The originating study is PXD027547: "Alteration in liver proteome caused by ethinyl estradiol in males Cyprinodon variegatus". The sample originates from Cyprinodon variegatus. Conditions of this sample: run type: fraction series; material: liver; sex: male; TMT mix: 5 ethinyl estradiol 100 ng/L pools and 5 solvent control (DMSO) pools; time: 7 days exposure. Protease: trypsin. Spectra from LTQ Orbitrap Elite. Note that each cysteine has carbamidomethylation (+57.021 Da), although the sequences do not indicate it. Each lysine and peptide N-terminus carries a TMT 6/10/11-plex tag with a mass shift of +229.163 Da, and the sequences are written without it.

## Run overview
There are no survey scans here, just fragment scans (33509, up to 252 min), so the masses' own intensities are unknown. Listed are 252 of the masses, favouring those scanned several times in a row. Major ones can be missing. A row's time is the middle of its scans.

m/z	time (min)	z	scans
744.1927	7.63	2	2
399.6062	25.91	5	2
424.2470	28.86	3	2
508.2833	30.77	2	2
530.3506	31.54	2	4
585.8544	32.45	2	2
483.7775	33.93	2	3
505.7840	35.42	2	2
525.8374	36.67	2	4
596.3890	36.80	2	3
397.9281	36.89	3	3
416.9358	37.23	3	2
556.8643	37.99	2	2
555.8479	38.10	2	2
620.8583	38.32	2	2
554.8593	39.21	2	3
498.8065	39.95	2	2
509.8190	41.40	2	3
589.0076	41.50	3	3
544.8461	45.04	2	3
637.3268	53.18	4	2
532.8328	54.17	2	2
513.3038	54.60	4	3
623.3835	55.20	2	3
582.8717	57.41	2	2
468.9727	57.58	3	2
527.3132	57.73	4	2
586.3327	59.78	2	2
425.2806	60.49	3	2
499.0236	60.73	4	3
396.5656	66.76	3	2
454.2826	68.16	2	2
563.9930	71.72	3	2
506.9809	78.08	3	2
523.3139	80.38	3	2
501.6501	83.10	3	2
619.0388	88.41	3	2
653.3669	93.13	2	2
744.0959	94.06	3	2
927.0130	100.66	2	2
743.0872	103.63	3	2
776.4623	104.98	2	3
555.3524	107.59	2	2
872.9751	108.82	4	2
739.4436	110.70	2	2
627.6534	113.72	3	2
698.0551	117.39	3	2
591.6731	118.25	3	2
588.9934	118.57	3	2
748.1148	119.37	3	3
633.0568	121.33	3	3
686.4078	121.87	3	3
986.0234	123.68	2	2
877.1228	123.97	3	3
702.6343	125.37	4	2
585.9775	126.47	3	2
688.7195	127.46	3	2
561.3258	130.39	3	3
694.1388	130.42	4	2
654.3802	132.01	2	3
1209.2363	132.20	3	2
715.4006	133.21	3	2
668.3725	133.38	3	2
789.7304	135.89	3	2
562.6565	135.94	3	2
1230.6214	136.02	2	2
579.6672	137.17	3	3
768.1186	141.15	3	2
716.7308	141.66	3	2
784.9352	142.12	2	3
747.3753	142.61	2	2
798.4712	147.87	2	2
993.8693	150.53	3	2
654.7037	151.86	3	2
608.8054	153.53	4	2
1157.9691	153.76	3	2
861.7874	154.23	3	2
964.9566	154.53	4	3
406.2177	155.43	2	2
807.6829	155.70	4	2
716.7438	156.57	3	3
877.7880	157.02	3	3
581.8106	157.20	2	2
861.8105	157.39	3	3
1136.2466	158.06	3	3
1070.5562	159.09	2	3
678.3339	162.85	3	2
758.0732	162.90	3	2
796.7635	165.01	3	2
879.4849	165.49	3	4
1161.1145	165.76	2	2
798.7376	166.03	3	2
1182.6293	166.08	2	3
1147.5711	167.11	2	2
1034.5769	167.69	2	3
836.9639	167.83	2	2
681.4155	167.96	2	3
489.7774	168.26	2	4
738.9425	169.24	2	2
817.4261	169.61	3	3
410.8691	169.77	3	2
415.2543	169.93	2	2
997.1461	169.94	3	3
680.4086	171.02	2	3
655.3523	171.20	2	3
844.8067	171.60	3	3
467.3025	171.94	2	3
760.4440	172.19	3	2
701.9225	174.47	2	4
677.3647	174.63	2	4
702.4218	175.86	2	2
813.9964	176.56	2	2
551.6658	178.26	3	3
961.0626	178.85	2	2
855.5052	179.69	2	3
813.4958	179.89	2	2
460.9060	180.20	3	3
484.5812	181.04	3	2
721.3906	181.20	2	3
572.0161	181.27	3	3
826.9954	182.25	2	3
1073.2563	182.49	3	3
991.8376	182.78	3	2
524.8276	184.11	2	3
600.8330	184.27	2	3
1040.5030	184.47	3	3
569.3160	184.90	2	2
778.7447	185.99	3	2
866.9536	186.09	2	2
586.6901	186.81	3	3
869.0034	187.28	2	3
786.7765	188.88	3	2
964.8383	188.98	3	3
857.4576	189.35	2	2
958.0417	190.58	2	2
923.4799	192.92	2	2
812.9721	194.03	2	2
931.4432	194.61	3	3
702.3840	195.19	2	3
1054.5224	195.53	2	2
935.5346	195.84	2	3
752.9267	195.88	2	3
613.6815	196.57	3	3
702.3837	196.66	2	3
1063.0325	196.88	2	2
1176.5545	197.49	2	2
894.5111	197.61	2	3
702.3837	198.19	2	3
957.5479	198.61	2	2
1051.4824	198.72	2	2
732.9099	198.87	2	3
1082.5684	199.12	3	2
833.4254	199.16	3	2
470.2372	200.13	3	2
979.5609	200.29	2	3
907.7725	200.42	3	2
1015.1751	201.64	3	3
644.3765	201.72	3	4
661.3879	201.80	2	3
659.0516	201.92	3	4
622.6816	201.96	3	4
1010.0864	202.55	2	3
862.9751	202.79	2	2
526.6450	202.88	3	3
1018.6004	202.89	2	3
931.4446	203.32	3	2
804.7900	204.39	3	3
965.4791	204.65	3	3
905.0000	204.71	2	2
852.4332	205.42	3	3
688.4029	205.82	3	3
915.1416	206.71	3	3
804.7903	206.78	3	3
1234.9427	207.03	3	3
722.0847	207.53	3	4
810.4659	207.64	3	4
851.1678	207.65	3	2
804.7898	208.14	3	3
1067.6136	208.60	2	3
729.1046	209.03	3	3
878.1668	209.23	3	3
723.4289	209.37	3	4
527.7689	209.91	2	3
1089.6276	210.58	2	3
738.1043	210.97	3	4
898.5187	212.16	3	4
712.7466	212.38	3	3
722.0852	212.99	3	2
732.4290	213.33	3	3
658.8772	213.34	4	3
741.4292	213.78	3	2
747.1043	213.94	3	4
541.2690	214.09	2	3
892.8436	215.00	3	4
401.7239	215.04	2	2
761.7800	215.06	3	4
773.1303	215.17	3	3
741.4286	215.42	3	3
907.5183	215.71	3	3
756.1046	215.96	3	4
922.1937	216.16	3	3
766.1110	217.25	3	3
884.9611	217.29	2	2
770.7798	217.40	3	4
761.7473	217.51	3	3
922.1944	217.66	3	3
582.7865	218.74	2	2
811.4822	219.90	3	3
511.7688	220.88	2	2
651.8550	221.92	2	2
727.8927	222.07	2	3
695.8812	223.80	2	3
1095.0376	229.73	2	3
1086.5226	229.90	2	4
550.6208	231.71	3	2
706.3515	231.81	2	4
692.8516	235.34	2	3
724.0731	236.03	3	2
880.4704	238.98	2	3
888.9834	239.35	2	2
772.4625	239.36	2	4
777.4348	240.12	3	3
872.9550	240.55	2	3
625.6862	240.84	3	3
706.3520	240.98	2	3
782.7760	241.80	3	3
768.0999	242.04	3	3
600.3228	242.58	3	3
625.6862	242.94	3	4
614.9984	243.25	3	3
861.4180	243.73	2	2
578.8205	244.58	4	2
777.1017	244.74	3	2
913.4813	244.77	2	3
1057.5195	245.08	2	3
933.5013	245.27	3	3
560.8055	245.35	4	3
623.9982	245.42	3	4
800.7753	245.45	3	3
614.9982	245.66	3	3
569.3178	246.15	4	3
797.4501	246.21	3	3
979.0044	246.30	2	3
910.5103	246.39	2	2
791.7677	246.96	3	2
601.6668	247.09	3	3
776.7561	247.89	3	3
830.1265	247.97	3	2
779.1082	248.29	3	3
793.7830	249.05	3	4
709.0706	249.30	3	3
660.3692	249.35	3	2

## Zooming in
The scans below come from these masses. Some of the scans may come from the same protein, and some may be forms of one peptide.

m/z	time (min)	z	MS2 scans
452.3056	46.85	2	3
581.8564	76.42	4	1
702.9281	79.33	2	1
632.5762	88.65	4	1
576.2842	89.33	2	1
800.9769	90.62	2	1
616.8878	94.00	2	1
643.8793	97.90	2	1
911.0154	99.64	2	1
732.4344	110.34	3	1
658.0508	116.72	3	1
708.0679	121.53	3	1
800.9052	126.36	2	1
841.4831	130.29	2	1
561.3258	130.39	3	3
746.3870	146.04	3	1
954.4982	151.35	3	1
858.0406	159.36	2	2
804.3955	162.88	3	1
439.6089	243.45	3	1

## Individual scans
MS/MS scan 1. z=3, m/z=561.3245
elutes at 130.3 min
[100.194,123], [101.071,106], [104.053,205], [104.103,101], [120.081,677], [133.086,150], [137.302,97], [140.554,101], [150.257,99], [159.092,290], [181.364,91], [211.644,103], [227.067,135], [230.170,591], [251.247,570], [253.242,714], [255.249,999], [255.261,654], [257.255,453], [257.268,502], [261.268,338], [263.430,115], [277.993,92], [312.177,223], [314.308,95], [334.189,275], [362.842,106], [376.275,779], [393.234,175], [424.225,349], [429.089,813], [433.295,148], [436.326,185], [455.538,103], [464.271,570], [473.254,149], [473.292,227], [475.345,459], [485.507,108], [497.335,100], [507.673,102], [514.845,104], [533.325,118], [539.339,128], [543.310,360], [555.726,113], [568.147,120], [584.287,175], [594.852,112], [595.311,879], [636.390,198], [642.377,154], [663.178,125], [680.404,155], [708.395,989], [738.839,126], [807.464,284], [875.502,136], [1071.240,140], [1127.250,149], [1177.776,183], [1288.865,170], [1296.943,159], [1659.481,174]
Leading candidate: YAMLVEDGVVK - 0.99
Explained peaks:
[100.194,123] <none>, [101.071,106] <none>, [104.053,205] <M immonium>, [104.103,101] <none>, [120.081,677] <none>, [133.086,150] <none>, [137.302,97] <none>, [140.554,101] <none>, [150.257,99] <none>, [159.092,290] <none>, [181.364,91] <none>, [211.644,103] <none>, [227.067,135] <none>, [230.170,591] <intact tag>, [251.247,570] <none>, [253.242,714] <none>, [255.249,999] <none>, [255.261,654] <none>, [257.255,453] <none>, [257.268,502] <none>, [261.268,338] <none>, [263.430,115] <none>, [277.993,92] <none>, [312.177,223] <none>, [314.308,95] <none>, [334.189,275] <none>, [362.842,106] <none>, [376.275,779] <y1>, [393.234,175] <b1>, [424.225,349] <none>, [429.089,813] <none>, [433.295,148] <none>, [436.326,185] <none>, [455.538,103] <none>, [464.271,570] <b2>, [473.254,149] <none>, [473.292,227] <none>, [475.345,459] <y2>, [485.507,108] <none>, [497.335,100] <none>, [507.673,102] <none>, [514.845,104] <none>, [533.325,118] <none>, [539.339,128] <none>, [543.310,360] <none>, [555.726,113] <none>, [568.147,120] <none>, [584.287,175] <none>, [594.852,112] <none>, [595.311,879] <b3>, [636.390,198] <none>, [642.377,154] <none>, [663.178,125] <none>, [680.404,155] <a4>, [708.395,989] <b4>, [738.839,126] <none>, [807.464,284] <b5>, [875.502,136] <y6>, [1071.240,140] <none>, [1127.250,149] <none>, [1177.776,183] <none>, [1288.865,170] <none>, [1296.943,159] <none>, [1659.481,174] <none>

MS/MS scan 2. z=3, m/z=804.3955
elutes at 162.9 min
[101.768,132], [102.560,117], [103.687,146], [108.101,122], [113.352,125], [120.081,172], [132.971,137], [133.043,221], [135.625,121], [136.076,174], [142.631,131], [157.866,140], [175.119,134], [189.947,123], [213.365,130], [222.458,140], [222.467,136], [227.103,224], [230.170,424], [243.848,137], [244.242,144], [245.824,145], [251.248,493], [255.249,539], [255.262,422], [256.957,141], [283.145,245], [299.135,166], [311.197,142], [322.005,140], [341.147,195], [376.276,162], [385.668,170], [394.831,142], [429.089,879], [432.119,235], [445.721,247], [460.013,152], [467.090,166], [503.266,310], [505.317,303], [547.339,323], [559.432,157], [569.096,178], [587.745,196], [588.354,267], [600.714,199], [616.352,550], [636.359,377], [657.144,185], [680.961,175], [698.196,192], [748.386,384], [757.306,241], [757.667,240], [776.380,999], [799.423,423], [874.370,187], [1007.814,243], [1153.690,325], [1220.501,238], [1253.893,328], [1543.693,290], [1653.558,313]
Leading candidate: EGSLCPENVFYSYMEK - 0.90
Explained peaks:
[101.768,132] <none>, [102.560,117] <none>, [103.687,146] <none>, [108.101,122] <none>, [113.352,125] <none>, [120.081,172] <F immonium>, [132.971,137] <none>, [133.043,221] <C(cam) immonium>, [135.625,121] <none>, [136.076,174] <Y immonium>, [142.631,131] <none>, [157.866,140] <none>, [175.119,134] <none>, [189.947,123] <none>, [213.365,130] <none>, [222.458,140] <none>, [222.467,136] <none>, [227.103,224] <none>, [230.170,424] <intact tag>, [243.848,137] <none>, [244.242,144] <none>, [245.824,145] <none>, [251.248,493] <none>, [255.249,539] <none>, [255.262,422] <none>, [256.957,141] <none>, [283.145,245] <none>, [299.135,166] <none>, [311.197,142] <none>, [322.005,140] <none>, [341.147,195] <PEN internal>, [376.276,162] <y1>, [385.668,170] <none>, [394.831,142] <none>, [429.089,879] <none>, [432.119,235] <none>, [445.721,247] <none>, [460.013,152] <none>, [467.090,166] <none>, [503.266,310] <b3>, [505.317,303] <y2>, [547.339,323] <none>, [559.432,157] <none>, [569.096,178] <none>, [587.745,196] <none>, [588.354,267] <a4>, [600.714,199] <none>, [616.352,550] <b4>, [636.359,377] <y3>, [657.144,185] <none>, [680.961,175] <none>, [698.196,192] <none>, [748.386,384] <a5>, [757.306,241] <none>, [757.667,240] <none>, [776.380,999] <b5>, [799.423,423] <y4>, [874.370,187] <none>, [1007.814,243] <none>, [1153.690,325] <none>, [1220.501,238] <none>, [1253.893,328] <none>, [1543.693,290] <none>, [1653.558,313] <none>

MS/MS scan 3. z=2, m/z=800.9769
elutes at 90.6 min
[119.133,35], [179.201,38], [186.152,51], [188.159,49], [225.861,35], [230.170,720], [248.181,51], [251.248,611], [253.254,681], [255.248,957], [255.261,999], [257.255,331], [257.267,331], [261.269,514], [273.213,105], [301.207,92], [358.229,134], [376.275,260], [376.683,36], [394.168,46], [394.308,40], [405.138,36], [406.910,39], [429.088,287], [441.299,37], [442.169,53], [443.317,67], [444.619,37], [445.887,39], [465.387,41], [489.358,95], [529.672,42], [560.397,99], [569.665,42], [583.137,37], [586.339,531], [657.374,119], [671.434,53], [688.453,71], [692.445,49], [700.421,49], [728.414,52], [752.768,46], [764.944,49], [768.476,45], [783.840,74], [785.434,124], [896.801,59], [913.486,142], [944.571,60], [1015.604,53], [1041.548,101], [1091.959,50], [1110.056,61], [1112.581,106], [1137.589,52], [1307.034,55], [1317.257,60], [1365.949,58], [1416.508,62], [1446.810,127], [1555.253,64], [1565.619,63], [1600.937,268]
Leading candidate: AGLDAAGQQALK - 0.99
Explained peaks:
[119.133,35] <none>, [179.201,38] <none>, [186.152,51] <none>, [188.159,49] <none>, [225.861,35] <none>, [230.170,720] <intact tag>, [248.181,51] <none>, [251.248,611] <none>, [253.254,681] <none>, [255.248,957] <none>, [255.261,999] <none>, [257.255,331] <none>, [257.267,331] <none>, [261.269,514] <none>, [273.213,105] <a1>, [301.207,92] <b1>, [358.229,134] <b2>, [376.275,260] <y1>, [376.683,36] <none>, [394.168,46] <none>, [394.308,40] <none>, [405.138,36] <none>, [406.910,39] <none>, [429.088,287] <none>, [441.299,37] <none>, [442.169,53] <none>, [443.317,67] <a3>, [444.619,37] <none>, [445.887,39] <none>, [465.387,41] <none>, [489.358,95] <y2>, [529.672,42] <none>, [560.397,99] <y3>, [569.665,42] <none>, [583.137,37] <none>, [586.339,531] <b4>, [657.374,119] <b5>, [671.434,53] <y4-NH3>, [688.453,71] <y4>, [692.445,49] <none>, [700.421,49] <a6>, [728.414,52] <b6>, [752.768,46] <none>, [764.944,49] <none>, [768.476,45] <none>, [783.840,74] <none>, [785.434,124] <b7>, [896.801,59] <none>, [913.486,142] <b8>, [944.571,60] <y7>, [1015.604,53] <y8>, [1041.548,101] <b9>, [1091.959,50] <none>, [1110.056,61] <none>, [1112.581,106] <b10>, [1137.589,52] <none>, [1307.034,55] <none>, [1317.257,60] <none>, [1365.949,58] <none>, [1416.508,62] <none>, [1446.810,127] <none>, [1555.253,64] <none>, [1565.619,63] <none>, [1600.937,268] <parent>

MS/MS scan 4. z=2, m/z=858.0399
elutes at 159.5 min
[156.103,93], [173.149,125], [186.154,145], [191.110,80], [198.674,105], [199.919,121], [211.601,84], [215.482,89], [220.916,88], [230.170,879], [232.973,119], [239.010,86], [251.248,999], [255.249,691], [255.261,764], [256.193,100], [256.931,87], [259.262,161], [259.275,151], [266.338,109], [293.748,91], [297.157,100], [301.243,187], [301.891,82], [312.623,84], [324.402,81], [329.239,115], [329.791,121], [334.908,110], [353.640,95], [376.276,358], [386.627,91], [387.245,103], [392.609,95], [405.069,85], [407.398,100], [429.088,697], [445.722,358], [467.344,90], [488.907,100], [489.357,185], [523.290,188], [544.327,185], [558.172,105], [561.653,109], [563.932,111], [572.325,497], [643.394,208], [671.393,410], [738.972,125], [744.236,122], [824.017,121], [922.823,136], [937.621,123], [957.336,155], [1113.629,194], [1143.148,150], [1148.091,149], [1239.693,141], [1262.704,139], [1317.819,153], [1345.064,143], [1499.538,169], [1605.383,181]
Leading candidate: VNEVVTELIIK - 0.98
Explained peaks:
[156.103,93] <none>, [173.149,125] <none>, [186.154,145] <none>, [191.110,80] <none>, [198.674,105] <none>, [199.919,121] <none>, [211.601,84] <none>, [215.482,89] <none>, [220.916,88] <none>, [230.170,879] <intact tag>, [232.973,119] <none>, [239.010,86] <none>, [251.248,999] <none>, [255.249,691] <none>, [255.261,764] <none>, [256.193,100] <none>, [256.931,87] <none>, [259.262,161] <none>, [259.275,151] <none>, [266.338,109] <none>, [293.748,91] <none>, [297.157,100] <none>, [301.243,187] <a1>, [301.891,82] <none>, [312.623,84] <none>, [324.402,81] <none>, [329.239,115] <b1>, [329.791,121] <none>, [334.908,110] <none>, [353.640,95] <none>, [376.276,358] <y1>, [386.627,91] <none>, [387.245,103] <none>, [392.609,95] <none>, [405.069,85] <none>, [407.398,100] <none>, [429.088,697] <none>, [445.722,358] <none>, [467.344,90] <none>, [488.907,100] <none>, [489.357,185] <y2>, [523.290,188] <none>, [544.327,185] <a3>, [558.172,105] <none>, [561.653,109] <none>, [563.932,111] <none>, [572.325,497] <b3>, [643.394,208] <a4>, [671.393,410] <b4>, [738.972,125] <none>, [744.236,122] <none>, [824.017,121] <none>, [922.823,136] <none>, [937.621,123] <none>, [957.336,155] <none>, [1113.629,194] <b8>, [1143.148,150] <none>, [1148.091,149] <none>, [1239.693,141] <none>, [1262.704,139] <none>, [1317.819,153] <none>, [1345.064,143] <none>, [1499.538,169] <none>, [1605.383,181] <none>

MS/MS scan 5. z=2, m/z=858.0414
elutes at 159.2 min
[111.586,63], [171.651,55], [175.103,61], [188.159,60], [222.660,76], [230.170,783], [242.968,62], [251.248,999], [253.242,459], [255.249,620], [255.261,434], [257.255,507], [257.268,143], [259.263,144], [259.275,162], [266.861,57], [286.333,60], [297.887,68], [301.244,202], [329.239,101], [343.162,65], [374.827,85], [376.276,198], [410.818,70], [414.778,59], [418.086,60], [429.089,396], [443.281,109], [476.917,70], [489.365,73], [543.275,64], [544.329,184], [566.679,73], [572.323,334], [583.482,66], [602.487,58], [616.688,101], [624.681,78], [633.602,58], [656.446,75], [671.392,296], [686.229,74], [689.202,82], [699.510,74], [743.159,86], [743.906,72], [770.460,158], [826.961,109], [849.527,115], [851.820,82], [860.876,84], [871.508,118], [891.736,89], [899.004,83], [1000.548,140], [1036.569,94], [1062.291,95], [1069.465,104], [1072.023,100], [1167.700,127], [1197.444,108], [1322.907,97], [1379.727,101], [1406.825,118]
Same precursor as scan 4 and at about the same time. Recurring here: that scan's b1, b3, b4 and y1.
Leading candidate: VNEVVTELIIK - 0.99
Explained peaks:
[111.586,63] <none>, [171.651,55] <none>, [175.103,61] <none>, [188.159,60] <none>, [222.660,76] <none>, [230.170,783] <intact tag>, [242.968,62] <none>, [251.248,999] <none>, [253.242,459] <none>, [255.249,620] <none>, [255.261,434] <none>, [257.255,507] <none>, [257.268,143] <none>, [259.263,144] <none>, [259.275,162] <none>, [266.861,57] <none>, [286.333,60] <none>, [297.887,68] <none>, [301.244,202] <a1>, [329.239,101] <b1>, [343.162,65] <NEV internal>, [374.827,85] <none>, [376.276,198] <y1>, [410.818,70] <none>, [414.778,59] <none>, [418.086,60] <none>, [429.089,396] <none>, [443.281,109] <b2>, [476.917,70] <none>, [489.365,73] <none>, [543.275,64] <none>, [544.329,184] <a3>, [566.679,73] <none>, [572.323,334] <b3>, [583.482,66] <none>, [602.487,58] <none>, [616.688,101] <none>, [624.681,78] <none>, [633.602,58] <none>, [656.446,75] <none>, [671.392,296] <b4>, [686.229,74] <none>, [689.202,82] <none>, [699.510,74] <none>, [743.159,86] <none>, [743.906,72] <none>, [770.460,158] <b5>, [826.961,109] <none>, [849.527,115] <parent-NH3²⁺>, [851.820,82] <none>, [860.876,84] <none>, [871.508,118] <b6>, [891.736,89] <none>, [899.004,83] <none>, [1000.548,140] <b7>, [1036.569,94] <none>, [1062.291,95] <none>, [1069.465,104] <none>, [1072.023,100] <none>, [1167.700,127] <none>, [1197.444,108] <none>, [1322.907,97] <none>, [1379.727,101] <none>, [1406.825,118] <none>

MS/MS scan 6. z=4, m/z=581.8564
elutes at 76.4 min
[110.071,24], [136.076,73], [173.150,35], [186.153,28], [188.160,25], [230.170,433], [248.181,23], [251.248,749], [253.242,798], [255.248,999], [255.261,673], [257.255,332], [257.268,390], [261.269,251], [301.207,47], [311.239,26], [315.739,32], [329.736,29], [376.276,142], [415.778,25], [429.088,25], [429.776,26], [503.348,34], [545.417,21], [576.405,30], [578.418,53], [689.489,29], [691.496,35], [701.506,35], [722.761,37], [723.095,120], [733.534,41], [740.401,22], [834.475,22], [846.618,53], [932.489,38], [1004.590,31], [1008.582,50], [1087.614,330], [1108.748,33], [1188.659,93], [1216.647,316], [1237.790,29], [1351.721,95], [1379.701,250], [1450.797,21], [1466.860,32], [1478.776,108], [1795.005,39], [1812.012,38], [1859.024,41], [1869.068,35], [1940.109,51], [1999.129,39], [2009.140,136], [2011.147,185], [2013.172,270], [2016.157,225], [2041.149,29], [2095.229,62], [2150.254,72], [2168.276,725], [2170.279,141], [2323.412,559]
Leading candidate: AKAEGGDEYVIKK - 0.99
Explained peaks:
[110.071,24] <none>, [136.076,73] <Y immonium>, [173.150,35] <none>, [186.153,28] <none>, [188.160,25] <none>, [230.170,433] <intact tag>, [248.181,23] <none>, [251.248,749] <none>, [253.242,798] <none>, [255.248,999] <none>, [255.261,673] <none>, [257.255,332] <none>, [257.268,390] <none>, [261.269,251] <none>, [301.207,47] <b1>, [311.239,26] <none>, [315.739,32] <none>, [329.736,29] <b2²⁺>, [376.276,142] <y1>, [415.778,25] <none>, [429.088,25] <none>, [429.776,26] <b4²⁺>, [503.348,34] <none>, [545.417,21] <none>, [576.405,30] <none>, [578.418,53] <none>, [689.489,29] <none>, [691.496,35] <none>, [701.506,35] <a3>, [722.761,37] <none>, [723.095,120] <none>, [733.534,41] <y2>, [740.401,22] <none>, [834.475,22] <none>, [846.618,53] <y3>, [932.489,38] <none>, [1004.590,31] <none>, [1008.582,50] <none>, [1087.614,330] <b7>, [1108.748,33] <y5>, [1188.659,93] <a8>, [1216.647,316] <b8>, [1237.790,29] <y6>, [1351.721,95] <none>, [1379.701,250] <none>, [1450.797,21] <a10>, [1466.860,32] <y9>, [1478.776,108] <b10>, [1795.005,39] <none>, [1812.012,38] <none>, [1859.024,41] <none>, [1869.068,35] <none>, [1940.109,51] <none>, [1999.129,39] <none>, [2009.140,136] <none>, [2011.147,185] <none>, [2013.172,270] <none>, [2016.157,225] <none>, [2041.149,29] <none>, [2095.229,62] <none>, [2150.254,72] <none>, [2168.276,725] <none>, [2170.279,141] <none>, [2323.412,559] <none>

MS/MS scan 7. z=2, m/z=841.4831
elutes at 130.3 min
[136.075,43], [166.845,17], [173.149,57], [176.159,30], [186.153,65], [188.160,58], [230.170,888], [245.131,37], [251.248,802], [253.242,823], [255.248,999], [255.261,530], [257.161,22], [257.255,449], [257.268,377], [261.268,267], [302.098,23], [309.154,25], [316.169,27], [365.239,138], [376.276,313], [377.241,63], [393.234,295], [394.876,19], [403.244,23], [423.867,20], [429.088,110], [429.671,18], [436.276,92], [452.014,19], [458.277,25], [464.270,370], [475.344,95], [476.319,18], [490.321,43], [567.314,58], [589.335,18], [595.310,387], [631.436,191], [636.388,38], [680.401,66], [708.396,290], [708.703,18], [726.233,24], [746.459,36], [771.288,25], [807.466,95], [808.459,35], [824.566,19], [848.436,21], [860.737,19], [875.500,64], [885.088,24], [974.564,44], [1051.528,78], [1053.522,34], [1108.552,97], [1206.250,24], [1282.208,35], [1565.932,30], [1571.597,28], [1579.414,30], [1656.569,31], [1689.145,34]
Same neutral mass as scan 1, in a different charge state and at about the same time. Shared peaks include that scan's b1, b2, b3, b4, b5, y1, y2 and y6.
Leading candidate: YAMLVEDGVVK - 0.99
Explained peaks:
[136.075,43] <Y immonium>, [166.845,17] <none>, [173.149,57] <none>, [176.159,30] <none>, [186.153,65] <none>, [188.160,58] <none>, [230.170,888] <intact tag>, [245.131,37] <none>, [251.248,802] <none>, [253.242,823] <none>, [255.248,999] <none>, [255.261,530] <none>, [257.161,22] <none>, [257.255,449] <none>, [257.268,377] <none>, [261.268,267] <none>, [302.098,23] <EDG internal>, [309.154,25] <none>, [316.169,27] <AML internal>, [365.239,138] <a1>, [376.276,313] <y1>, [377.241,63] <none>, [393.234,295] <b1>, [394.876,19] <none>, [403.244,23] <none>, [423.867,20] <none>, [429.088,110] <none>, [429.671,18] <none>, [436.276,92] <a2>, [452.014,19] <none>, [458.277,25] <none>, [464.270,370] <b2>, [475.344,95] <y2>, [476.319,18] <none>, [490.321,43] <none>, [567.314,58] <a3>, [589.335,18] <none>, [595.310,387] <b3>, [631.436,191] <y4>, [636.388,38] <none>, [680.401,66] <a4>, [708.396,290] <b4>, [708.703,18] <none>, [726.233,24] <none>, [746.459,36] <y5>, [771.288,25] <none>, [807.466,95] <b5>, [808.459,35] <none>, [824.566,19] <none>, [848.436,21] <none>, [860.737,19] <none>, [875.500,64] <y6>, [885.088,24] <none>, [974.564,44] <y7>, [1051.528,78] <b7>, [1053.522,34] <none>, [1108.552,97] <b8>, [1206.250,24] <none>, [1282.208,35] <none>, [1565.932,30] <none>, [1571.597,28] <none>, [1579.414,30] <none>, [1656.569,31] <none>, [1689.145,34] <none>

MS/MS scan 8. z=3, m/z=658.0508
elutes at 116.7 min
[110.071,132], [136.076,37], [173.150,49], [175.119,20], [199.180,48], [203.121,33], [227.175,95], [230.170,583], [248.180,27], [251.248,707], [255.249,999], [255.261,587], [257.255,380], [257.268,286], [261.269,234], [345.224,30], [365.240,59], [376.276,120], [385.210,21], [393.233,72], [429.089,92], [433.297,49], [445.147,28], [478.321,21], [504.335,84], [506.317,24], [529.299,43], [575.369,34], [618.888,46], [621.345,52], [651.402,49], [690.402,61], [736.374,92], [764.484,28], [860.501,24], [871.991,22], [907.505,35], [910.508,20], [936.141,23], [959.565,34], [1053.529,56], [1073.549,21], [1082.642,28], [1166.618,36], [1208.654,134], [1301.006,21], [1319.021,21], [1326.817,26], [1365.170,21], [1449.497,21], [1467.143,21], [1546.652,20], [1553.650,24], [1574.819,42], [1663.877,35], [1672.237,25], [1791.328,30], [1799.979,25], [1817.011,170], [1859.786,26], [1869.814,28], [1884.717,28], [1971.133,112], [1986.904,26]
Leading candidate: YIDDKDIFQK - 0.90
Explained peaks:
[110.071,132] <none>, [136.076,37] <Y immonium>, [173.150,49] <none>, [175.119,20] <none>, [199.180,48] <none>, [203.121,33] <none>, [227.175,95] <none>, [230.170,583] <intact tag>, [248.180,27] <none>, [251.248,707] <none>, [255.249,999] <none>, [255.261,587] <none>, [257.255,380] <none>, [257.268,286] <none>, [261.269,234] <none>, [345.224,30] <none>, [365.240,59] <a1>, [376.276,120] <y1>, [385.210,21] <none>, [393.233,72] <b1>, [429.089,92] <none>, [433.297,49] <none>, [445.147,28] <none>, [478.321,21] <a2>, [504.335,84] <y2>, [506.317,24] <b2>, [529.299,43] <none>, [575.369,34] <none>, [618.888,46] <y6²⁺>, [621.345,52] <b3>, [651.402,49] <y3>, [690.402,61] <none>, [736.374,92] <b4>, [764.484,28] <y4>, [860.501,24] <none>, [871.991,22] <none>, [907.505,35] <none>, [910.508,20] <none>, [936.141,23] <none>, [959.565,34] <none>, [1053.529,56] <none>, [1073.549,21] <none>, [1082.642,28] <none>, [1166.618,36] <none>, [1208.654,134] <b6>, [1301.006,21] <none>, [1319.021,21] <none>, [1326.817,26] <none>, [1365.170,21] <none>, [1449.497,21] <none>, [1467.143,21] <none>, [1546.652,20] <none>, [1553.650,24] <none>, [1574.819,42] <none>, [1663.877,35] <none>, [1672.237,25] <none>, [1791.328,30] <none>, [1799.979,25] <none>, [1817.011,170] <none>, [1859.786,26] <none>, [1869.814,28] <none>, [1884.717,28] <none>, [1971.133,112] <none>, [1986.904,26] <none>

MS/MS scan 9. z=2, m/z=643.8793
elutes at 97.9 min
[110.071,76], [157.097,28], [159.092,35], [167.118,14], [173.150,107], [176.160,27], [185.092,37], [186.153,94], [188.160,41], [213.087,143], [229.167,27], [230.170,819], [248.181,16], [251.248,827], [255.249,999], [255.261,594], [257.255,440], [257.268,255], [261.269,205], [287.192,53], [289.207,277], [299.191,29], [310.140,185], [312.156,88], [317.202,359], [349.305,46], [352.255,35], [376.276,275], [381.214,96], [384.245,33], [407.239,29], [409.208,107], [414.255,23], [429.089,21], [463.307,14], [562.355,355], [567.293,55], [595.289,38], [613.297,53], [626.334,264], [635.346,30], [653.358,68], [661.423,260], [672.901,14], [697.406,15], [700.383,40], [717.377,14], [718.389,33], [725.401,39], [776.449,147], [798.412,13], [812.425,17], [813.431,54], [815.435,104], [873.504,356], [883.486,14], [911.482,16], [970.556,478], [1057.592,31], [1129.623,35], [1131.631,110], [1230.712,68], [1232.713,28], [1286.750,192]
Leading candidate: SPPDVWK - 0.99
Explained peaks:
[110.071,76] <none>, [157.097,28] <none>, [159.092,35] <W immonium>, [167.118,14] <none>, [173.150,107] <none>, [176.160,27] <none>, [185.092,37] <none>, [186.153,94] <none>, [188.160,41] <none>, [213.087,143] <none>, [229.167,27] <none>, [230.170,819] <intact tag>, [248.181,16] <none>, [251.248,827] <none>, [255.249,999] <none>, [255.261,594] <none>, [257.255,440] <none>, [257.268,255] <none>, [261.269,205] <none>, [287.192,53] <none>, [289.207,277] <a1>, [299.191,29] <none>, [310.140,185] <PPD internal>, [312.156,88] <PDV internal>, [317.202,359] <b1>, [349.305,46] <none>, [352.255,35] <none>, [376.276,275] <y1>, [381.214,96] <none>, [384.245,33] <none>, [407.239,29] <none>, [409.208,107] <PPDV internal>, [414.255,23] <b2>, [429.089,21] <none>, [463.307,14] <none>, [562.355,355] <y2>, [567.293,55] <none>, [595.289,38] <PPDVW internal>, [613.297,53] <none>, [626.334,264] <b4>, [635.346,30] <none>, [653.358,68] <none>, [661.423,260] <y3>, [672.901,14] <none>, [697.406,15] <a5>, [700.383,40] <none>, [717.377,14] <none>, [718.389,33] <none>, [725.401,39] <b5>, [776.449,147] <y4>, [798.412,13] <none>, [812.425,17] <none>, [813.431,54] <none>, [815.435,104] <none>, [873.504,356] <y5>, [883.486,14] <a6>, [911.482,16] <b6>, [970.556,478] <y6>, [1057.592,31] <none>, [1129.623,35] <none>, [1131.631,110] <none>, [1230.712,68] <none>, [1232.713,28] <none>, [1286.750,192] <parent>

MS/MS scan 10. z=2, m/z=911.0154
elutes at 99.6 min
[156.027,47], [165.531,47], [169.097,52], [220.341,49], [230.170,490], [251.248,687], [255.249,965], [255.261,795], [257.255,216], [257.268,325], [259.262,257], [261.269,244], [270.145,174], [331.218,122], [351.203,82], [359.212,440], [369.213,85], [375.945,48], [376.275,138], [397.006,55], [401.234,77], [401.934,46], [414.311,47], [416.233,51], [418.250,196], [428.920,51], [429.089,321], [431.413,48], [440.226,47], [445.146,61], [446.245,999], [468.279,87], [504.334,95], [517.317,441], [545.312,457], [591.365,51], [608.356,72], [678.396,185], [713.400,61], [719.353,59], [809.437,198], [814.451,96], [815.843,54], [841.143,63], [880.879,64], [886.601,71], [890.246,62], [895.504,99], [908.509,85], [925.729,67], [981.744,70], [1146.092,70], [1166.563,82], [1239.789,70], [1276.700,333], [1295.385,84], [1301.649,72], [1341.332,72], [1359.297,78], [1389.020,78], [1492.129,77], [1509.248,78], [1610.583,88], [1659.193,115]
Leading candidate: ESVPATVVMSSQK - 0.99
Explained peaks:
[156.027,47] <none>, [165.531,47] <none>, [169.097,52] <none>, [220.341,49] <none>, [230.170,490] <intact tag>, [251.248,687] <none>, [255.249,965] <none>, [255.261,795] <none>, [257.255,216] <none>, [257.268,325] <none>, [259.262,257] <none>, [261.269,244] <none>, [270.145,174] <PAT internal>, [331.218,122] <a1>, [351.203,82] <none>, [359.212,440] <b1>, [369.213,85] <VPAT internal>, [375.945,48] <none>, [376.275,138] <y1>, [397.006,55] <none>, [401.234,77] <none>, [401.934,46] <none>, [414.311,47] <none>, [416.233,51] <none>, [418.250,196] <a2>, [428.920,51] <none>, [429.089,321] <none>, [431.413,48] <none>, [440.226,47] <none>, [445.146,61] <none>, [446.245,999] <b2>, [468.279,87] <PATVV internal>, [504.334,95] <y2>, [517.317,441] <a3>, [545.312,457] <b3>, [591.365,51] <y3>, [608.356,72] <none>, [678.396,185] <y4>, [713.400,61] <b5>, [719.353,59] <none>, [809.437,198] <y5>, [814.451,96] <b6>, [815.843,54] <none>, [841.143,63] <none>, [880.879,64] <none>, [886.601,71] <none>, [890.246,62] <none>, [895.504,99] <b7-H2O>, [908.509,85] <y6>, [925.729,67] <none>, [981.744,70] <none>, [1146.092,70] <none>, [1166.563,82] <none>, [1239.789,70] <none>, [1276.700,333] <y10>, [1295.385,84] <none>, [1301.649,72] <none>, [1341.332,72] <none>, [1359.297,78] <none>, [1389.020,78] <none>, [1492.129,77] <none>, [1509.248,78] <none>, [1610.583,88] <none>, [1659.193,115] <none>

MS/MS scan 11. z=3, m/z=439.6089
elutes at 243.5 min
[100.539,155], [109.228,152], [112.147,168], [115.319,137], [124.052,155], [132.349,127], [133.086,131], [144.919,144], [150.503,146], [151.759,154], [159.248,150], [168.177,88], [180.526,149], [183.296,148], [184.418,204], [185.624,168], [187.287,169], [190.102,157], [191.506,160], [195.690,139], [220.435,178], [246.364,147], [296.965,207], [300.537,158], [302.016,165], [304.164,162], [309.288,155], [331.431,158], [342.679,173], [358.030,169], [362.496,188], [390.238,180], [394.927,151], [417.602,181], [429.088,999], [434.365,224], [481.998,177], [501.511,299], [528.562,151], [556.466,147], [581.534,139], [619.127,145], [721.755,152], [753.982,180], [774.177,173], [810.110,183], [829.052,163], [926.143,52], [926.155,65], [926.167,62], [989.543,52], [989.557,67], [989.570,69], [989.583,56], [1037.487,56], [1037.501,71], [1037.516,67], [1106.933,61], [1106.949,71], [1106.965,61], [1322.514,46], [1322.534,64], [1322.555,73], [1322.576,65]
Leading candidate: no reliable match

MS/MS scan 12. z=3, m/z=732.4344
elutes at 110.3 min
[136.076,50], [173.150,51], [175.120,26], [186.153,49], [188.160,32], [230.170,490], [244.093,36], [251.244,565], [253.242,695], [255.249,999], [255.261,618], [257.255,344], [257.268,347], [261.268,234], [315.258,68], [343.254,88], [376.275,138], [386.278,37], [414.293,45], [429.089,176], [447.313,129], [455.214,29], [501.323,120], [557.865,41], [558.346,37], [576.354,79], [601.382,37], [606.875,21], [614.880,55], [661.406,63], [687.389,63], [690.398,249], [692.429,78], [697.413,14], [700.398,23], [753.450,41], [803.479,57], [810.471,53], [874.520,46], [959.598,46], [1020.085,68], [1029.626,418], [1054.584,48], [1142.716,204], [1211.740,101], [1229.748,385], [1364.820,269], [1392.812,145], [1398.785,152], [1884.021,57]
Leading candidate: LAKEEISYINEAK - 0.99
Explained peaks:
[136.076,50] <Y immonium>, [173.150,51] <none>, [175.120,26] <none>, [186.153,49] <none>, [188.160,32] <none>, [230.170,490] <intact tag>, [244.093,36] <none>, [251.244,565] <none>, [253.242,695] <none>, [255.249,999] <none>, [255.261,618] <none>, [257.255,344] <none>, [257.268,347] <none>, [261.268,234] <none>, [315.258,68] <a1>, [343.254,88] <b1>, [376.275,138] <y1>, [386.278,37] <b3²⁺>, [414.293,45] <b2>, [429.089,176] <none>, [447.313,129] <y2>, [455.214,29] <none>, [501.323,120] <none>, [557.865,41] <none>, [558.346,37] <y3-H2O>, [576.354,79] <y3>, [601.382,37] <none>, [606.875,21] <none>, [614.880,55] <none>, [661.406,63] <none>, [687.389,63] <AKEE internal>, [690.398,249] <y4>, [692.429,78] <none>, [697.413,14] <none>, [700.398,23] <none>, [753.450,41] <b9²⁺>, [803.479,57] <y5>, [810.471,53] <b10²⁺>, [874.520,46] <none>, [959.598,46] <none>, [1020.085,68] <none>, [1029.626,418] <b5>, [1054.584,48] <none>, [1142.716,204] <b6>, [1211.740,101] <b7-H2O>, [1229.748,385] <b7>, [1364.820,269] <a8>, [1392.812,145] <b8>, [1398.785,152] <none>, [1884.021,57] <none>

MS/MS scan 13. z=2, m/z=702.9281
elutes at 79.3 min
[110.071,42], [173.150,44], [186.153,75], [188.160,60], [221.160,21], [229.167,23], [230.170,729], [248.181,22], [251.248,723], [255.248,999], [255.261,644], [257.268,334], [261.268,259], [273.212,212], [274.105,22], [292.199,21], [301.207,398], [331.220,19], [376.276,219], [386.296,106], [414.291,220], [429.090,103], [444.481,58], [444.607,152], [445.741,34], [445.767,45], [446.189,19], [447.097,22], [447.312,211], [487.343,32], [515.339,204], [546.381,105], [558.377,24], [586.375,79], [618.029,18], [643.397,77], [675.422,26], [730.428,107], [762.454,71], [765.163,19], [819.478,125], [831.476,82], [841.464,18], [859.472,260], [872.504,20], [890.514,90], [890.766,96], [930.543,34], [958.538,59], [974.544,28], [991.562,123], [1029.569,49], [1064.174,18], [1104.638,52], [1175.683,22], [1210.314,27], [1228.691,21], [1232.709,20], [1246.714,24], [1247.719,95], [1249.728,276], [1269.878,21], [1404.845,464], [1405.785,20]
Leading candidate: ALTAGSEVAK - 0.99
Explained peaks:
[110.071,42] <none>, [173.150,44] <none>, [186.153,75] <none>, [188.160,60] <none>, [221.160,21] <none>, [229.167,23] <none>, [230.170,729] <intact tag>, [248.181,22] <none>, [251.248,723] <none>, [255.248,999] <none>, [255.261,644] <none>, [257.268,334] <none>, [261.268,259] <none>, [273.212,212] <a1>, [274.105,22] <GSE internal>, [292.199,21] <none>, [301.207,398] <b1>, [331.220,19] <none>, [376.276,219] <y1>, [386.296,106] <a2>, [414.291,220] <b2>, [429.090,103] <none>, [444.481,58] <none>, [444.607,152] <none>, [445.741,34] <none>, [445.767,45] <none>, [446.189,19] <none>, [447.097,22] <none>, [447.312,211] <y2>, [487.343,32] <a3>, [515.339,204] <b3>, [546.381,105] <y3>, [558.377,24] <a4>, [586.375,79] <b4>, [618.029,18] <none>, [643.397,77] <b5>, [675.422,26] <y4>, [730.428,107] <b6>, [762.454,71] <y5>, [765.163,19] <none>, [819.478,125] <y6>, [831.476,82] <a7>, [841.464,18] <b7-H2O>, [859.472,260] <b7>, [872.504,20] <y7-H2O>, [890.514,90] <y7>, [890.766,96] <none>, [930.543,34] <a8>, [958.538,59] <b8>, [974.544,28] <y8-NH3>, [991.562,123] <y8>, [1029.569,49] <b9>, [1064.174,18] <none>, [1104.638,52] <y9>, [1175.683,22] <none>, [1210.314,27] <none>, [1228.691,21] <none>, [1232.709,20] <none>, [1246.714,24] <none>, [1247.719,95] <none>, [1249.728,276] <none>, [1269.878,21] <none>, [1404.845,464] <parent>, [1405.785,20] <none>

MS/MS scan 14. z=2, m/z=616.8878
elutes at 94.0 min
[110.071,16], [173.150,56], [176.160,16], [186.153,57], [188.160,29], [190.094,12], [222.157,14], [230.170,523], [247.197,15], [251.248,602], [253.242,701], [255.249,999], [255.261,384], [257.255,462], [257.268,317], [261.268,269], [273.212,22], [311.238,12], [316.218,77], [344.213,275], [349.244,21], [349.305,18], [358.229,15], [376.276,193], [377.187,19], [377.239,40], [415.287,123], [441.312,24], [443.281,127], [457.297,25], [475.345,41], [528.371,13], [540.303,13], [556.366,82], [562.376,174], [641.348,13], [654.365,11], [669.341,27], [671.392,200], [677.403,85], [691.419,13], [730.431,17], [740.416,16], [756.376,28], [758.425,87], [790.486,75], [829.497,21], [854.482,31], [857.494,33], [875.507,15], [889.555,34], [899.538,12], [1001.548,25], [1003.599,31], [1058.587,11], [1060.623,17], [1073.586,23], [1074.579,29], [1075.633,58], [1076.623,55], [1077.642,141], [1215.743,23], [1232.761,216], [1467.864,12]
Leading candidate: NVLDSVK - 0.99
Explained peaks:
[110.071,16] <none>, [173.150,56] <none>, [176.160,16] <none>, [186.153,57] <none>, [188.160,29] <none>, [190.094,12] <none>, [222.157,14] <none>, [230.170,523] <intact tag>, [247.197,15] <none>, [251.248,602] <none>, [253.242,701] <none>, [255.249,999] <none>, [255.261,384] <none>, [257.255,462] <none>, [257.268,317] <none>, [261.268,269] <none>, [273.212,22] <none>, [311.238,12] <none>, [316.218,77] <a1>, [344.213,275] <b1>, [349.244,21] <none>, [349.305,18] <none>, [358.229,15] <none>, [376.276,193] <y1>, [377.187,19] <none>, [377.239,40] <none>, [415.287,123] <a2>, [441.312,24] <none>, [443.281,127] <b2>, [457.297,25] <none>, [475.345,41] <y2>, [528.371,13] <a3>, [540.303,13] <none>, [556.366,82] <b3>, [562.376,174] <y3>, [641.348,13] <none>, [654.365,11] <b4-NH3>, [669.341,27] <none>, [671.392,200] <b4>, [677.403,85] <y4>, [691.419,13] <none>, [730.431,17] <a5>, [740.416,16] <b5-H2O>, [756.376,28] <none>, [758.425,87] <b5>, [790.486,75] <y5>, [829.497,21] <a6>, [854.482,31] <none>, [857.494,33] <b6>, [875.507,15] <none>, [889.555,34] <y6>, [899.538,12] <none>, [1001.548,25] <none>, [1003.599,31] <none>, [1058.587,11] <none>, [1060.623,17] <none>, [1073.586,23] <none>, [1074.579,29] <none>, [1075.633,58] <none>, [1076.623,55] <none>, [1077.642,141] <none>, [1215.743,23] <none>, [1232.761,216] <parent>, [1467.864,12] <none>

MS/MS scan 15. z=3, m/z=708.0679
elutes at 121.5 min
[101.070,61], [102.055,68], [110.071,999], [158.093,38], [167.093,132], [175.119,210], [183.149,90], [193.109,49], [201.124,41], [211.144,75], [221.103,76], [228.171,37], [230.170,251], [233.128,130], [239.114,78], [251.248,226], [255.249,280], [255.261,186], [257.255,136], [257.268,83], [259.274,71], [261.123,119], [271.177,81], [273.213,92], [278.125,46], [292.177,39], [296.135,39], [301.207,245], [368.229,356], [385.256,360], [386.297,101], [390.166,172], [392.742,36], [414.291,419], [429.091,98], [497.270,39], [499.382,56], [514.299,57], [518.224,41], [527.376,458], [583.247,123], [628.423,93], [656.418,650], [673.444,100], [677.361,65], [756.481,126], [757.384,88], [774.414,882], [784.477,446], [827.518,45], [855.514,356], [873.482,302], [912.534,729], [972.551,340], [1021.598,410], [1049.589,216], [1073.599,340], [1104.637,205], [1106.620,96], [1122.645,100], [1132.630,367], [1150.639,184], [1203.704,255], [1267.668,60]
Leading candidate: ALLEQAGHTVVPYEPLR - 0.99
Explained peaks:
[101.070,61] <Q immonium>, [102.055,68] <E immonium>, [110.071,999] <H immonium>, [158.093,38] <y1-NH3>, [167.093,132] <none>, [175.119,210] <y1>, [183.149,90] <PL-CO internal>, [193.109,49] <none>, [201.124,41] <TV internal>, [211.144,75] <PL internal>, [221.103,76] <HT-H2O internal>, [228.171,37] <none>, [230.170,251] <intact tag>, [233.128,130] <PY-CO internal>, [239.114,78] <HT internal>, [251.248,226] <none>, [255.249,280] <none>, [255.261,186] <none>, [257.255,136] <none>, [257.268,83] <none>, [259.274,71] <none>, [261.123,119] <PY internal>, [271.177,81] <y2-NH3>, [273.213,92] <a1>, [278.125,46] <GHT-H2O internal>, [292.177,39] <none>, [296.135,39] <GHT internal>, [301.207,245] <b1>, [368.229,356] <y3-NH3>, [385.256,360] <y3>, [386.297,101] <a2>, [390.166,172] <PYE internal>, [392.742,36] <none>, [414.291,419] <b2>, [429.091,98] <none>, [497.270,39] <y4-NH3>, [499.382,56] <a3>, [514.299,57] <y4>, [518.224,41] <none>, [527.376,458] <b3>, [583.247,123] <none>, [628.423,93] <a4>, [656.418,650] <b4>, [673.444,100] <none>, [677.361,65] <y5>, [756.481,126] <a5>, [757.384,88] <y6-NH3>, [774.414,882] <y6>, [784.477,446] <b5>, [827.518,45] <a6>, [855.514,356] <b6>, [873.482,302] <y7>, [912.534,729] <b7>, [972.551,340] <y8>, [1021.598,410] <a8>, [1049.589,216] <b8>, [1073.599,340] <y9>, [1104.637,205] <none>, [1106.620,96] <none>, [1122.645,100] <a9>, [1132.630,367] <b9-H2O>, [1150.639,184] <b9>, [1203.704,255] <none>, [1267.668,60] <y11>

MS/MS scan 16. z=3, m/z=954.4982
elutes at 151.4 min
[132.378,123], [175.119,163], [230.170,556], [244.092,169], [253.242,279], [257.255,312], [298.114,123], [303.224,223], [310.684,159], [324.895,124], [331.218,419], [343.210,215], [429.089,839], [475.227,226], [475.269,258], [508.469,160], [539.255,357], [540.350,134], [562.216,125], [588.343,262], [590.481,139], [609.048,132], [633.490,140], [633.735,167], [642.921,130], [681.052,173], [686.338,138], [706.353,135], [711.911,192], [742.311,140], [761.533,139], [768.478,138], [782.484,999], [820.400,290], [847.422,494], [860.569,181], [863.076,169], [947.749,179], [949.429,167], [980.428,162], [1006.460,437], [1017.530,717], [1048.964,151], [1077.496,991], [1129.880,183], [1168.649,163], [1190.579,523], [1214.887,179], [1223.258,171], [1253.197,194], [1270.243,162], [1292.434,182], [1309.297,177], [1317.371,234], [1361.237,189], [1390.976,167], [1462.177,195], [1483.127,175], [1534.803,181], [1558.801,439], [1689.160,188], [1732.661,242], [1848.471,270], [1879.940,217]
Leading candidate: TSGGSSGGEGALIGGGGSILGIGSDIGGSVR - 0.90
Explained peaks:
[132.378,123] <none>, [175.119,163] <y1>, [230.170,556] <intact tag>, [244.092,169] <GGE internal>, [253.242,279] <none>, [257.255,312] <none>, [298.114,123] <none>, [303.224,223] <a1>, [310.684,159] <none>, [324.895,124] <none>, [331.218,419] <b1>, [343.210,215] <y3-H2O>, [429.089,839] <none>, [475.227,226] <none>, [475.269,258] <b3>, [508.469,160] <none>, [539.255,357] <none>, [540.350,134] <none>, [562.216,125] <none>, [588.343,262] <y6>, [590.481,139] <none>, [609.048,132] <none>, [633.490,140] <none>, [633.735,167] <none>, [642.921,130] <none>, [681.052,173] <none>, [686.338,138] <y7-NH3>, [706.353,135] <b6>, [711.911,192] <none>, [742.311,140] <none>, [761.533,139] <none>, [768.478,138] <none>, [782.484,999] <none>, [820.400,290] <b8>, [847.422,494] <y9>, [860.569,181] <none>, [863.076,169] <none>, [947.749,179] <none>, [949.429,167] <b9>, [980.428,162] <none>, [1006.460,437] <b10>, [1017.530,717] <y11>, [1048.964,151] <none>, [1077.496,991] <b11>, [1129.880,183] <none>, [1168.649,163] <none>, [1190.579,523] <b12>, [1214.887,179] <none>, [1223.258,171] <none>, [1253.197,194] <none>, [1270.243,162] <none>, [1292.434,182] <none>, [1309.297,177] <none>, [1317.371,234] <none>, [1361.237,189] <none>, [1390.976,167] <none>, [1462.177,195] <none>, [1483.127,175] <none>, [1534.803,181] <none>, [1558.801,439] <y18>, [1689.160,188] <none>, [1732.661,242] <none>, [1848.471,270] <none>, [1879.940,217] <none>

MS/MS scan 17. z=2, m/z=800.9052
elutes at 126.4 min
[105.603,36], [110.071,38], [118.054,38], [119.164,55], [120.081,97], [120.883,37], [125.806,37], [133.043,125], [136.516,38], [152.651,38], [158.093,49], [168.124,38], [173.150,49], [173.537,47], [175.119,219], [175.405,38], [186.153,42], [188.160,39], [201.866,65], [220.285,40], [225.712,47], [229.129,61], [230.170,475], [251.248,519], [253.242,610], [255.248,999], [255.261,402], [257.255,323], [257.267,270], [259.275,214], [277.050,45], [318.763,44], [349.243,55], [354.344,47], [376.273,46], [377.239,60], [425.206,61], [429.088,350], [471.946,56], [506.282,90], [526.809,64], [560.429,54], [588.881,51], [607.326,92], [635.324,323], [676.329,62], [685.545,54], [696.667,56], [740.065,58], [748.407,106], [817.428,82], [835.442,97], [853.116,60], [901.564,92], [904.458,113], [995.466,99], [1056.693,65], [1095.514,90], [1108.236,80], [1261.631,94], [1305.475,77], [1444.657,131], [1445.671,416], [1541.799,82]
Leading candidate: FEEISCVNFAR - 0.99
Explained peaks:
[105.603,36] <none>, [110.071,38] <none>, [118.054,38] <none>, [119.164,55] <none>, [120.081,97] <F immonium>, [120.883,37] <none>, [125.806,37] <none>, [133.043,125] <C(cam) immonium>, [136.516,38] <none>, [152.651,38] <none>, [158.093,49] <y1-NH3>, [168.124,38] <none>, [173.150,49] <none>, [173.537,47] <none>, [175.119,219] <y1>, [175.405,38] <none>, [186.153,42] <none>, [188.160,39] <none>, [201.866,65] <none>, [220.285,40] <none>, [225.712,47] <none>, [229.129,61] <y2-NH3>, [230.170,475] <intact tag>, [251.248,519] <none>, [253.242,610] <none>, [255.248,999] <none>, [255.261,402] <none>, [257.255,323] <none>, [257.267,270] <none>, [259.275,214] <none>, [277.050,45] <none>, [318.763,44] <none>, [349.243,55] <a1>, [354.344,47] <none>, [376.273,46] <none>, [377.239,60] <b1>, [425.206,61] <none>, [429.088,350] <none>, [471.946,56] <none>, [506.282,90] <b2>, [526.809,64] <none>, [560.429,54] <none>, [588.881,51] <none>, [607.326,92] <a3>, [635.324,323] <b3>, [676.329,62] <none>, [685.545,54] <none>, [696.667,56] <none>, [740.065,58] <none>, [748.407,106] <b4>, [817.428,82] <b5-H2O>, [835.442,97] <b5>, [853.116,60] <none>, [901.564,92] <none>, [904.458,113] <none>, [995.466,99] <b6>, [1056.693,65] <none>, [1095.514,90] <y9>, [1108.236,80] <none>, [1261.631,94] <none>, [1305.475,77] <none>, [1444.657,131] <none>, [1445.671,416] <none>, [1541.799,82] <none>

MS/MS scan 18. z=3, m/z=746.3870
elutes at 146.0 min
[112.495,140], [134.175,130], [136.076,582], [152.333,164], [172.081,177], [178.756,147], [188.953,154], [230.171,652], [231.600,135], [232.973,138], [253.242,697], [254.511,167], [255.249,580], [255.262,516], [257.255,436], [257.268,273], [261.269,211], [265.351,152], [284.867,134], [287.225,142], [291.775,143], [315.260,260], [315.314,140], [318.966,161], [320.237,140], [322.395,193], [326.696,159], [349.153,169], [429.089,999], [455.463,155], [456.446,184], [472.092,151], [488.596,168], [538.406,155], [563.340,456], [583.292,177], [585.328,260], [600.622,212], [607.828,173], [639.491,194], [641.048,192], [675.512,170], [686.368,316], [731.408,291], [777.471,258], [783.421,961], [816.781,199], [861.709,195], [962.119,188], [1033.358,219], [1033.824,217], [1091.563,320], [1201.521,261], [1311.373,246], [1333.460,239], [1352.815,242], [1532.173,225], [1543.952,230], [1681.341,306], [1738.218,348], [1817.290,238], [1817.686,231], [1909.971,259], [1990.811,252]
Leading candidate: IGYLENDGYSLPPPSMVR - 0.60
Explained peaks:
[112.495,140] <none>, [134.175,130] <none>, [136.076,582] <Y immonium>, [152.333,164] <none>, [172.081,177] <none>, [178.756,147] <none>, [188.953,154] <none>, [230.171,652] <intact tag>, [231.600,135] <none>, [232.973,138] <none>, [253.242,697] <none>, [254.511,167] <none>, [255.249,580] <none>, [255.262,516] <none>, [257.255,436] <none>, [257.268,273] <none>, [261.269,211] <none>, [265.351,152] <none>, [284.867,134] <none>, [287.225,142] <none>, [291.775,143] <none>, [315.260,260] <a1>, [315.314,140] <none>, [318.966,161] <none>, [320.237,140] <none>, [322.395,193] <none>, [326.696,159] <none>, [349.153,169] <none>, [429.089,999] <none>, [455.463,155] <none>, [456.446,184] <none>, [472.092,151] <none>, [488.596,168] <none>, [538.406,155] <none>, [563.340,456] <b3>, [583.292,177] <none>, [585.328,260] <none>, [600.622,212] <none>, [607.828,173] <none>, [639.491,194] <none>, [641.048,192] <none>, [675.512,170] <none>, [686.368,316] <y6>, [731.408,291] <none>, [777.471,258] <none>, [783.421,961] <y7>, [816.781,199] <none>, [861.709,195] <none>, [962.119,188] <none>, [1033.358,219] <none>, [1033.824,217] <none>, [1091.563,320] <b8>, [1201.521,261] <none>, [1311.373,246] <none>, [1333.460,239] <none>, [1352.815,242] <none>, [1532.173,225] <none>, [1543.952,230] <none>, [1681.341,306] <none>, [1738.218,348] <none>, [1817.290,238] <none>, [1817.686,231] <none>, [1909.971,259] <none>, [1990.811,252] <none>

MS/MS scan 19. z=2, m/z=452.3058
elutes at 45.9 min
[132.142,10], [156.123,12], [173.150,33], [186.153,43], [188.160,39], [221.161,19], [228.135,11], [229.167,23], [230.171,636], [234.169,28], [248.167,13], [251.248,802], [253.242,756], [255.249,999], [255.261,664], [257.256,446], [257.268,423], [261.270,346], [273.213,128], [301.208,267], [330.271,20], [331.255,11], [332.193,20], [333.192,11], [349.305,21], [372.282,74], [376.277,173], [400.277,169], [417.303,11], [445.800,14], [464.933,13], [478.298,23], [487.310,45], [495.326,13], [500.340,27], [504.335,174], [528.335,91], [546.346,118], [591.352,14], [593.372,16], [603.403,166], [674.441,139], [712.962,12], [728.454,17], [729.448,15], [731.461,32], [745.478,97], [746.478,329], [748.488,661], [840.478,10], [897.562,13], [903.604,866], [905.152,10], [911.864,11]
Leading candidate: unknown

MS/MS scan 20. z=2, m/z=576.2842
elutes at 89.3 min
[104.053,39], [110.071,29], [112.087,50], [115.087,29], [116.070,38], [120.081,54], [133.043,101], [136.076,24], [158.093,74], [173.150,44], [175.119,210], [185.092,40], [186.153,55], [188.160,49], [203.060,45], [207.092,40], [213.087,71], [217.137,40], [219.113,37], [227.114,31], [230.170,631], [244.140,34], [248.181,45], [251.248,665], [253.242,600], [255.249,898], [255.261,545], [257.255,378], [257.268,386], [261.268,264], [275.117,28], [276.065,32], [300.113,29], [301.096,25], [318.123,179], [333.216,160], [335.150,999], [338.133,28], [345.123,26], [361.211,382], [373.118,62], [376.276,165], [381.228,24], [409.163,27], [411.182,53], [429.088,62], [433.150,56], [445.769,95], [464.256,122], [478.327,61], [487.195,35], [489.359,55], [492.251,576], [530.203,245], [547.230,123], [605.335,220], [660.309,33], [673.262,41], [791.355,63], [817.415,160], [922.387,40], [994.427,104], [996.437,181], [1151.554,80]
Leading candidate: MMIPDCR - 0.99
Explained peaks:
[104.053,39] <M immonium>, [110.071,29] <none>, [112.087,50] <R-NH3 immonium>, [115.087,29] <none>, [116.070,38] <none>, [120.081,54] <none>, [133.043,101] <C(cam) immonium>, [136.076,24] <none>, [158.093,74] <y1-NH3>, [173.150,44] <none>, [175.119,210] <y1>, [185.092,40] <none>, [186.153,55] <none>, [188.160,49] <none>, [203.060,45] <none>, [207.092,40] <none>, [213.087,71] <none>, [217.137,40] <none>, [219.113,37] <none>, [227.114,31] <none>, [230.170,631] <intact tag>, [244.140,34] <none>, [248.181,45] <none>, [251.248,665] <none>, [253.242,600] <none>, [255.249,898] <none>, [255.261,545] <none>, [257.255,378] <none>, [257.268,386] <none>, [261.268,264] <none>, [275.117,28] <none>, [276.065,32] <none>, [300.113,29] <none>, [301.096,25] <none>, [318.123,179] <y2-NH3>, [333.216,160] <a1>, [335.150,999] <y2>, [338.133,28] <none>, [345.123,26] <none>, [361.211,382] <b1>, [373.118,62] <PDC internal>, [376.276,165] <none>, [381.228,24] <none>, [409.163,27] <none>, [411.182,53] <none>, [429.088,62] <none>, [433.150,56] <y3-NH3>, [445.769,95] <none>, [464.256,122] <a2>, [478.327,61] <none>, [487.195,35] <none>, [489.359,55] <none>, [492.251,576] <b2>, [530.203,245] <y4-NH3>, [547.230,123] <y4>, [605.335,220] <b3>, [660.309,33] <y5>, [673.262,41] <none>, [791.355,63] <y6>, [817.415,160] <b5>, [922.387,40] <none>, [994.427,104] <none>, [996.437,181] <none>, [1151.554,80] <parent>

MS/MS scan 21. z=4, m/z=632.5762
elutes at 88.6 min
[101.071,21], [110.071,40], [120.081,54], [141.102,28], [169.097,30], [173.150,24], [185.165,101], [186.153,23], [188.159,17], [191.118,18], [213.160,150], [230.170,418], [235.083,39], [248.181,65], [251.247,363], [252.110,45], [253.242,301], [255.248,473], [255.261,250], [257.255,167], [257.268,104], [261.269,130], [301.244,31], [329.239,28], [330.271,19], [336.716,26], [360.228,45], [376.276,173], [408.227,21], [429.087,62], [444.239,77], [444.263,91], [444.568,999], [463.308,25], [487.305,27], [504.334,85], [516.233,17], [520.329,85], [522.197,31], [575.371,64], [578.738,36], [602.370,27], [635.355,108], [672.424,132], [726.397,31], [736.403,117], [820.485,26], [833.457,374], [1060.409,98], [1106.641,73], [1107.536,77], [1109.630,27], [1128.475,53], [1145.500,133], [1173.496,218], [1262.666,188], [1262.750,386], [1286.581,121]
Leading candidate: NHDCSCGLIVNLDQPAQK - 0.90
Explained peaks:
[101.071,21] <Q immonium>, [110.071,40] <H immonium>, [120.081,54] <none>, [141.102,28] <none>, [169.097,30] <none>, [173.150,24] <none>, [185.165,101] <none>, [186.153,23] <none>, [188.159,17] <none>, [191.118,18] <none>, [213.160,150] <none>, [230.170,418] <intact tag>, [235.083,39] <none>, [248.181,65] <none>, [251.247,363] <none>, [252.110,45] <none>, [253.242,301] <none>, [255.248,473] <none>, [255.261,250] <none>, [257.255,167] <none>, [257.268,104] <none>, [261.269,130] <none>, [301.244,31] <none>, [329.239,28] <none>, [330.271,19] <none>, [336.716,26] <y4²⁺>, [360.228,45] <none>, [376.276,173] <y1>, [408.227,21] <none>, [429.087,62] <none>, [444.239,77] <none>, [444.263,91] <none>, [444.568,999] <none>, [463.308,25] <none>, [487.305,27] <y2-NH3>, [504.334,85] <y2>, [516.233,17] <none>, [520.329,85] <none>, [522.197,31] <b7-NH3²⁺>, [575.371,64] <y3>, [578.738,36] <b8-NH3²⁺>, [602.370,27] <none>, [635.355,108] <none>, [672.424,132] <y4>, [726.397,31] <none>, [736.403,117] <none>, [820.485,26] <none>, [833.457,374] <none>, [1060.409,98] <b7>, [1106.641,73] <none>, [1107.536,77] <none>, [1109.630,27] <none>, [1128.475,53] <none>, [1145.500,133] <a8>, [1173.496,218] <b8>, [1262.666,188] <none>, [1262.750,386] <none>, [1286.581,121] <b9>

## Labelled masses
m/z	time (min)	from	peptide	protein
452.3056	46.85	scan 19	unknown	-
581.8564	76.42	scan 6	AKAEGGDEYVIKK	Tubulin-specific chaperone A (A0A3Q2E4L6)
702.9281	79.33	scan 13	ALTAGSEVAK	NADH dehydrogenase [ubiquinone] 1 alpha subcomplex subunit 7 (A0A3Q2EG65)
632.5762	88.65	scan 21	NHDCSCGLIVNLDQPAQK	Fatty-acid amide hydrolase 1 (A0A3Q2CBK4)
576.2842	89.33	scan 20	MMIPDCR	Tubulin-specific chaperone A (A0A3Q2E4L6)
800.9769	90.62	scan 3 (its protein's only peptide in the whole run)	AGLDAAGQQALK	Myoglobin (A0A3Q2CVL6) (rests on one peptide)
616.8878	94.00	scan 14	NVLDSVK	Tubulin-specific chaperone A (A0A3Q2E4L6)
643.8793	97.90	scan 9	SPPDVWK	Fatty-acid amide hydrolase 1 (A0A3Q2CBK4)
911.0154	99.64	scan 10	ESVPATVVMSSQK	NADH dehydrogenase [ubiquinone] 1 alpha subcomplex subunit 7 (A0A3Q2EG65)
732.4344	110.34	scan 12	LAKEEISYINEAK	Tubulin-specific chaperone A (A0A3Q2E4L6)
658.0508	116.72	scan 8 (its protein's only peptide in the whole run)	YIDDKDIFQK	Cullin-2 (A0A3Q2DW78) (rests on one peptide)
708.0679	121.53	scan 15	ALLEQAGHTVVPYEPLR	Fatty-acid amide hydrolase 1 (A0A3Q2CBK4)
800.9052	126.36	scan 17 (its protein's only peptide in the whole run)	FEEISCVNFAR	FACT complex subunit SSRP1 (A0A3Q2EFS2) (rests on one peptide)
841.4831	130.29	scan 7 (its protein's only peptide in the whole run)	YAMLVEDGVVK	Peroxiredoxin-5 (A0A3Q2E111) (rests on one peptide)
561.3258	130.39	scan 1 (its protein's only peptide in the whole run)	YAMLVEDGVVK	Peroxiredoxin-5 (A0A3Q2E111) (rests on one peptide)
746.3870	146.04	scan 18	IGYLENDGYSLPPPSMVR (uncertain)	Fatty-acid amide hydrolase 1 (A0A3Q2CBK4), if the peptide is right
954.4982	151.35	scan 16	TSGGSSGGEGALIGGGGSILGIGSDIGGSVR	Fatty-acid amide hydrolase 1 (A0A3Q2CBK4)
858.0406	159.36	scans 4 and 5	VNEVVTELIIK	Fatty-acid amide hydrolase 1 (A0A3Q2CBK4)
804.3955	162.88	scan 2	EGSLCPENVFYSYMEK	Fatty-acid amide hydrolase 1 (A0A3Q2CBK4)
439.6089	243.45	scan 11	unknown	-

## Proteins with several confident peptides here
- Scans 2, 4, 5, 9, 15, 16 and 21: 6 peptides of Fatty-acid amide hydrolase 1 (A0A3Q2CBK4). These scans cover residues 75-90, 138-155, 202-232, 334-361 and 424-430 of its 557 residues. Scan 18 may belong here too.
- Scans 6, 12, 14 and 20: 4 peptides of Tubulin-specific chaperone A (A0A3Q2E4L6). These scans cover residues 19-31, 40-52, 62-68 and 99-105 of its 108 residues.
- Scans 10 and 13: 2 peptides of NADH dehydrogenase [ubiquinone] 1 alpha subcomplex subunit 7 (A0A3Q2EG65). These scans cover residues 62-84 of its 108 residues.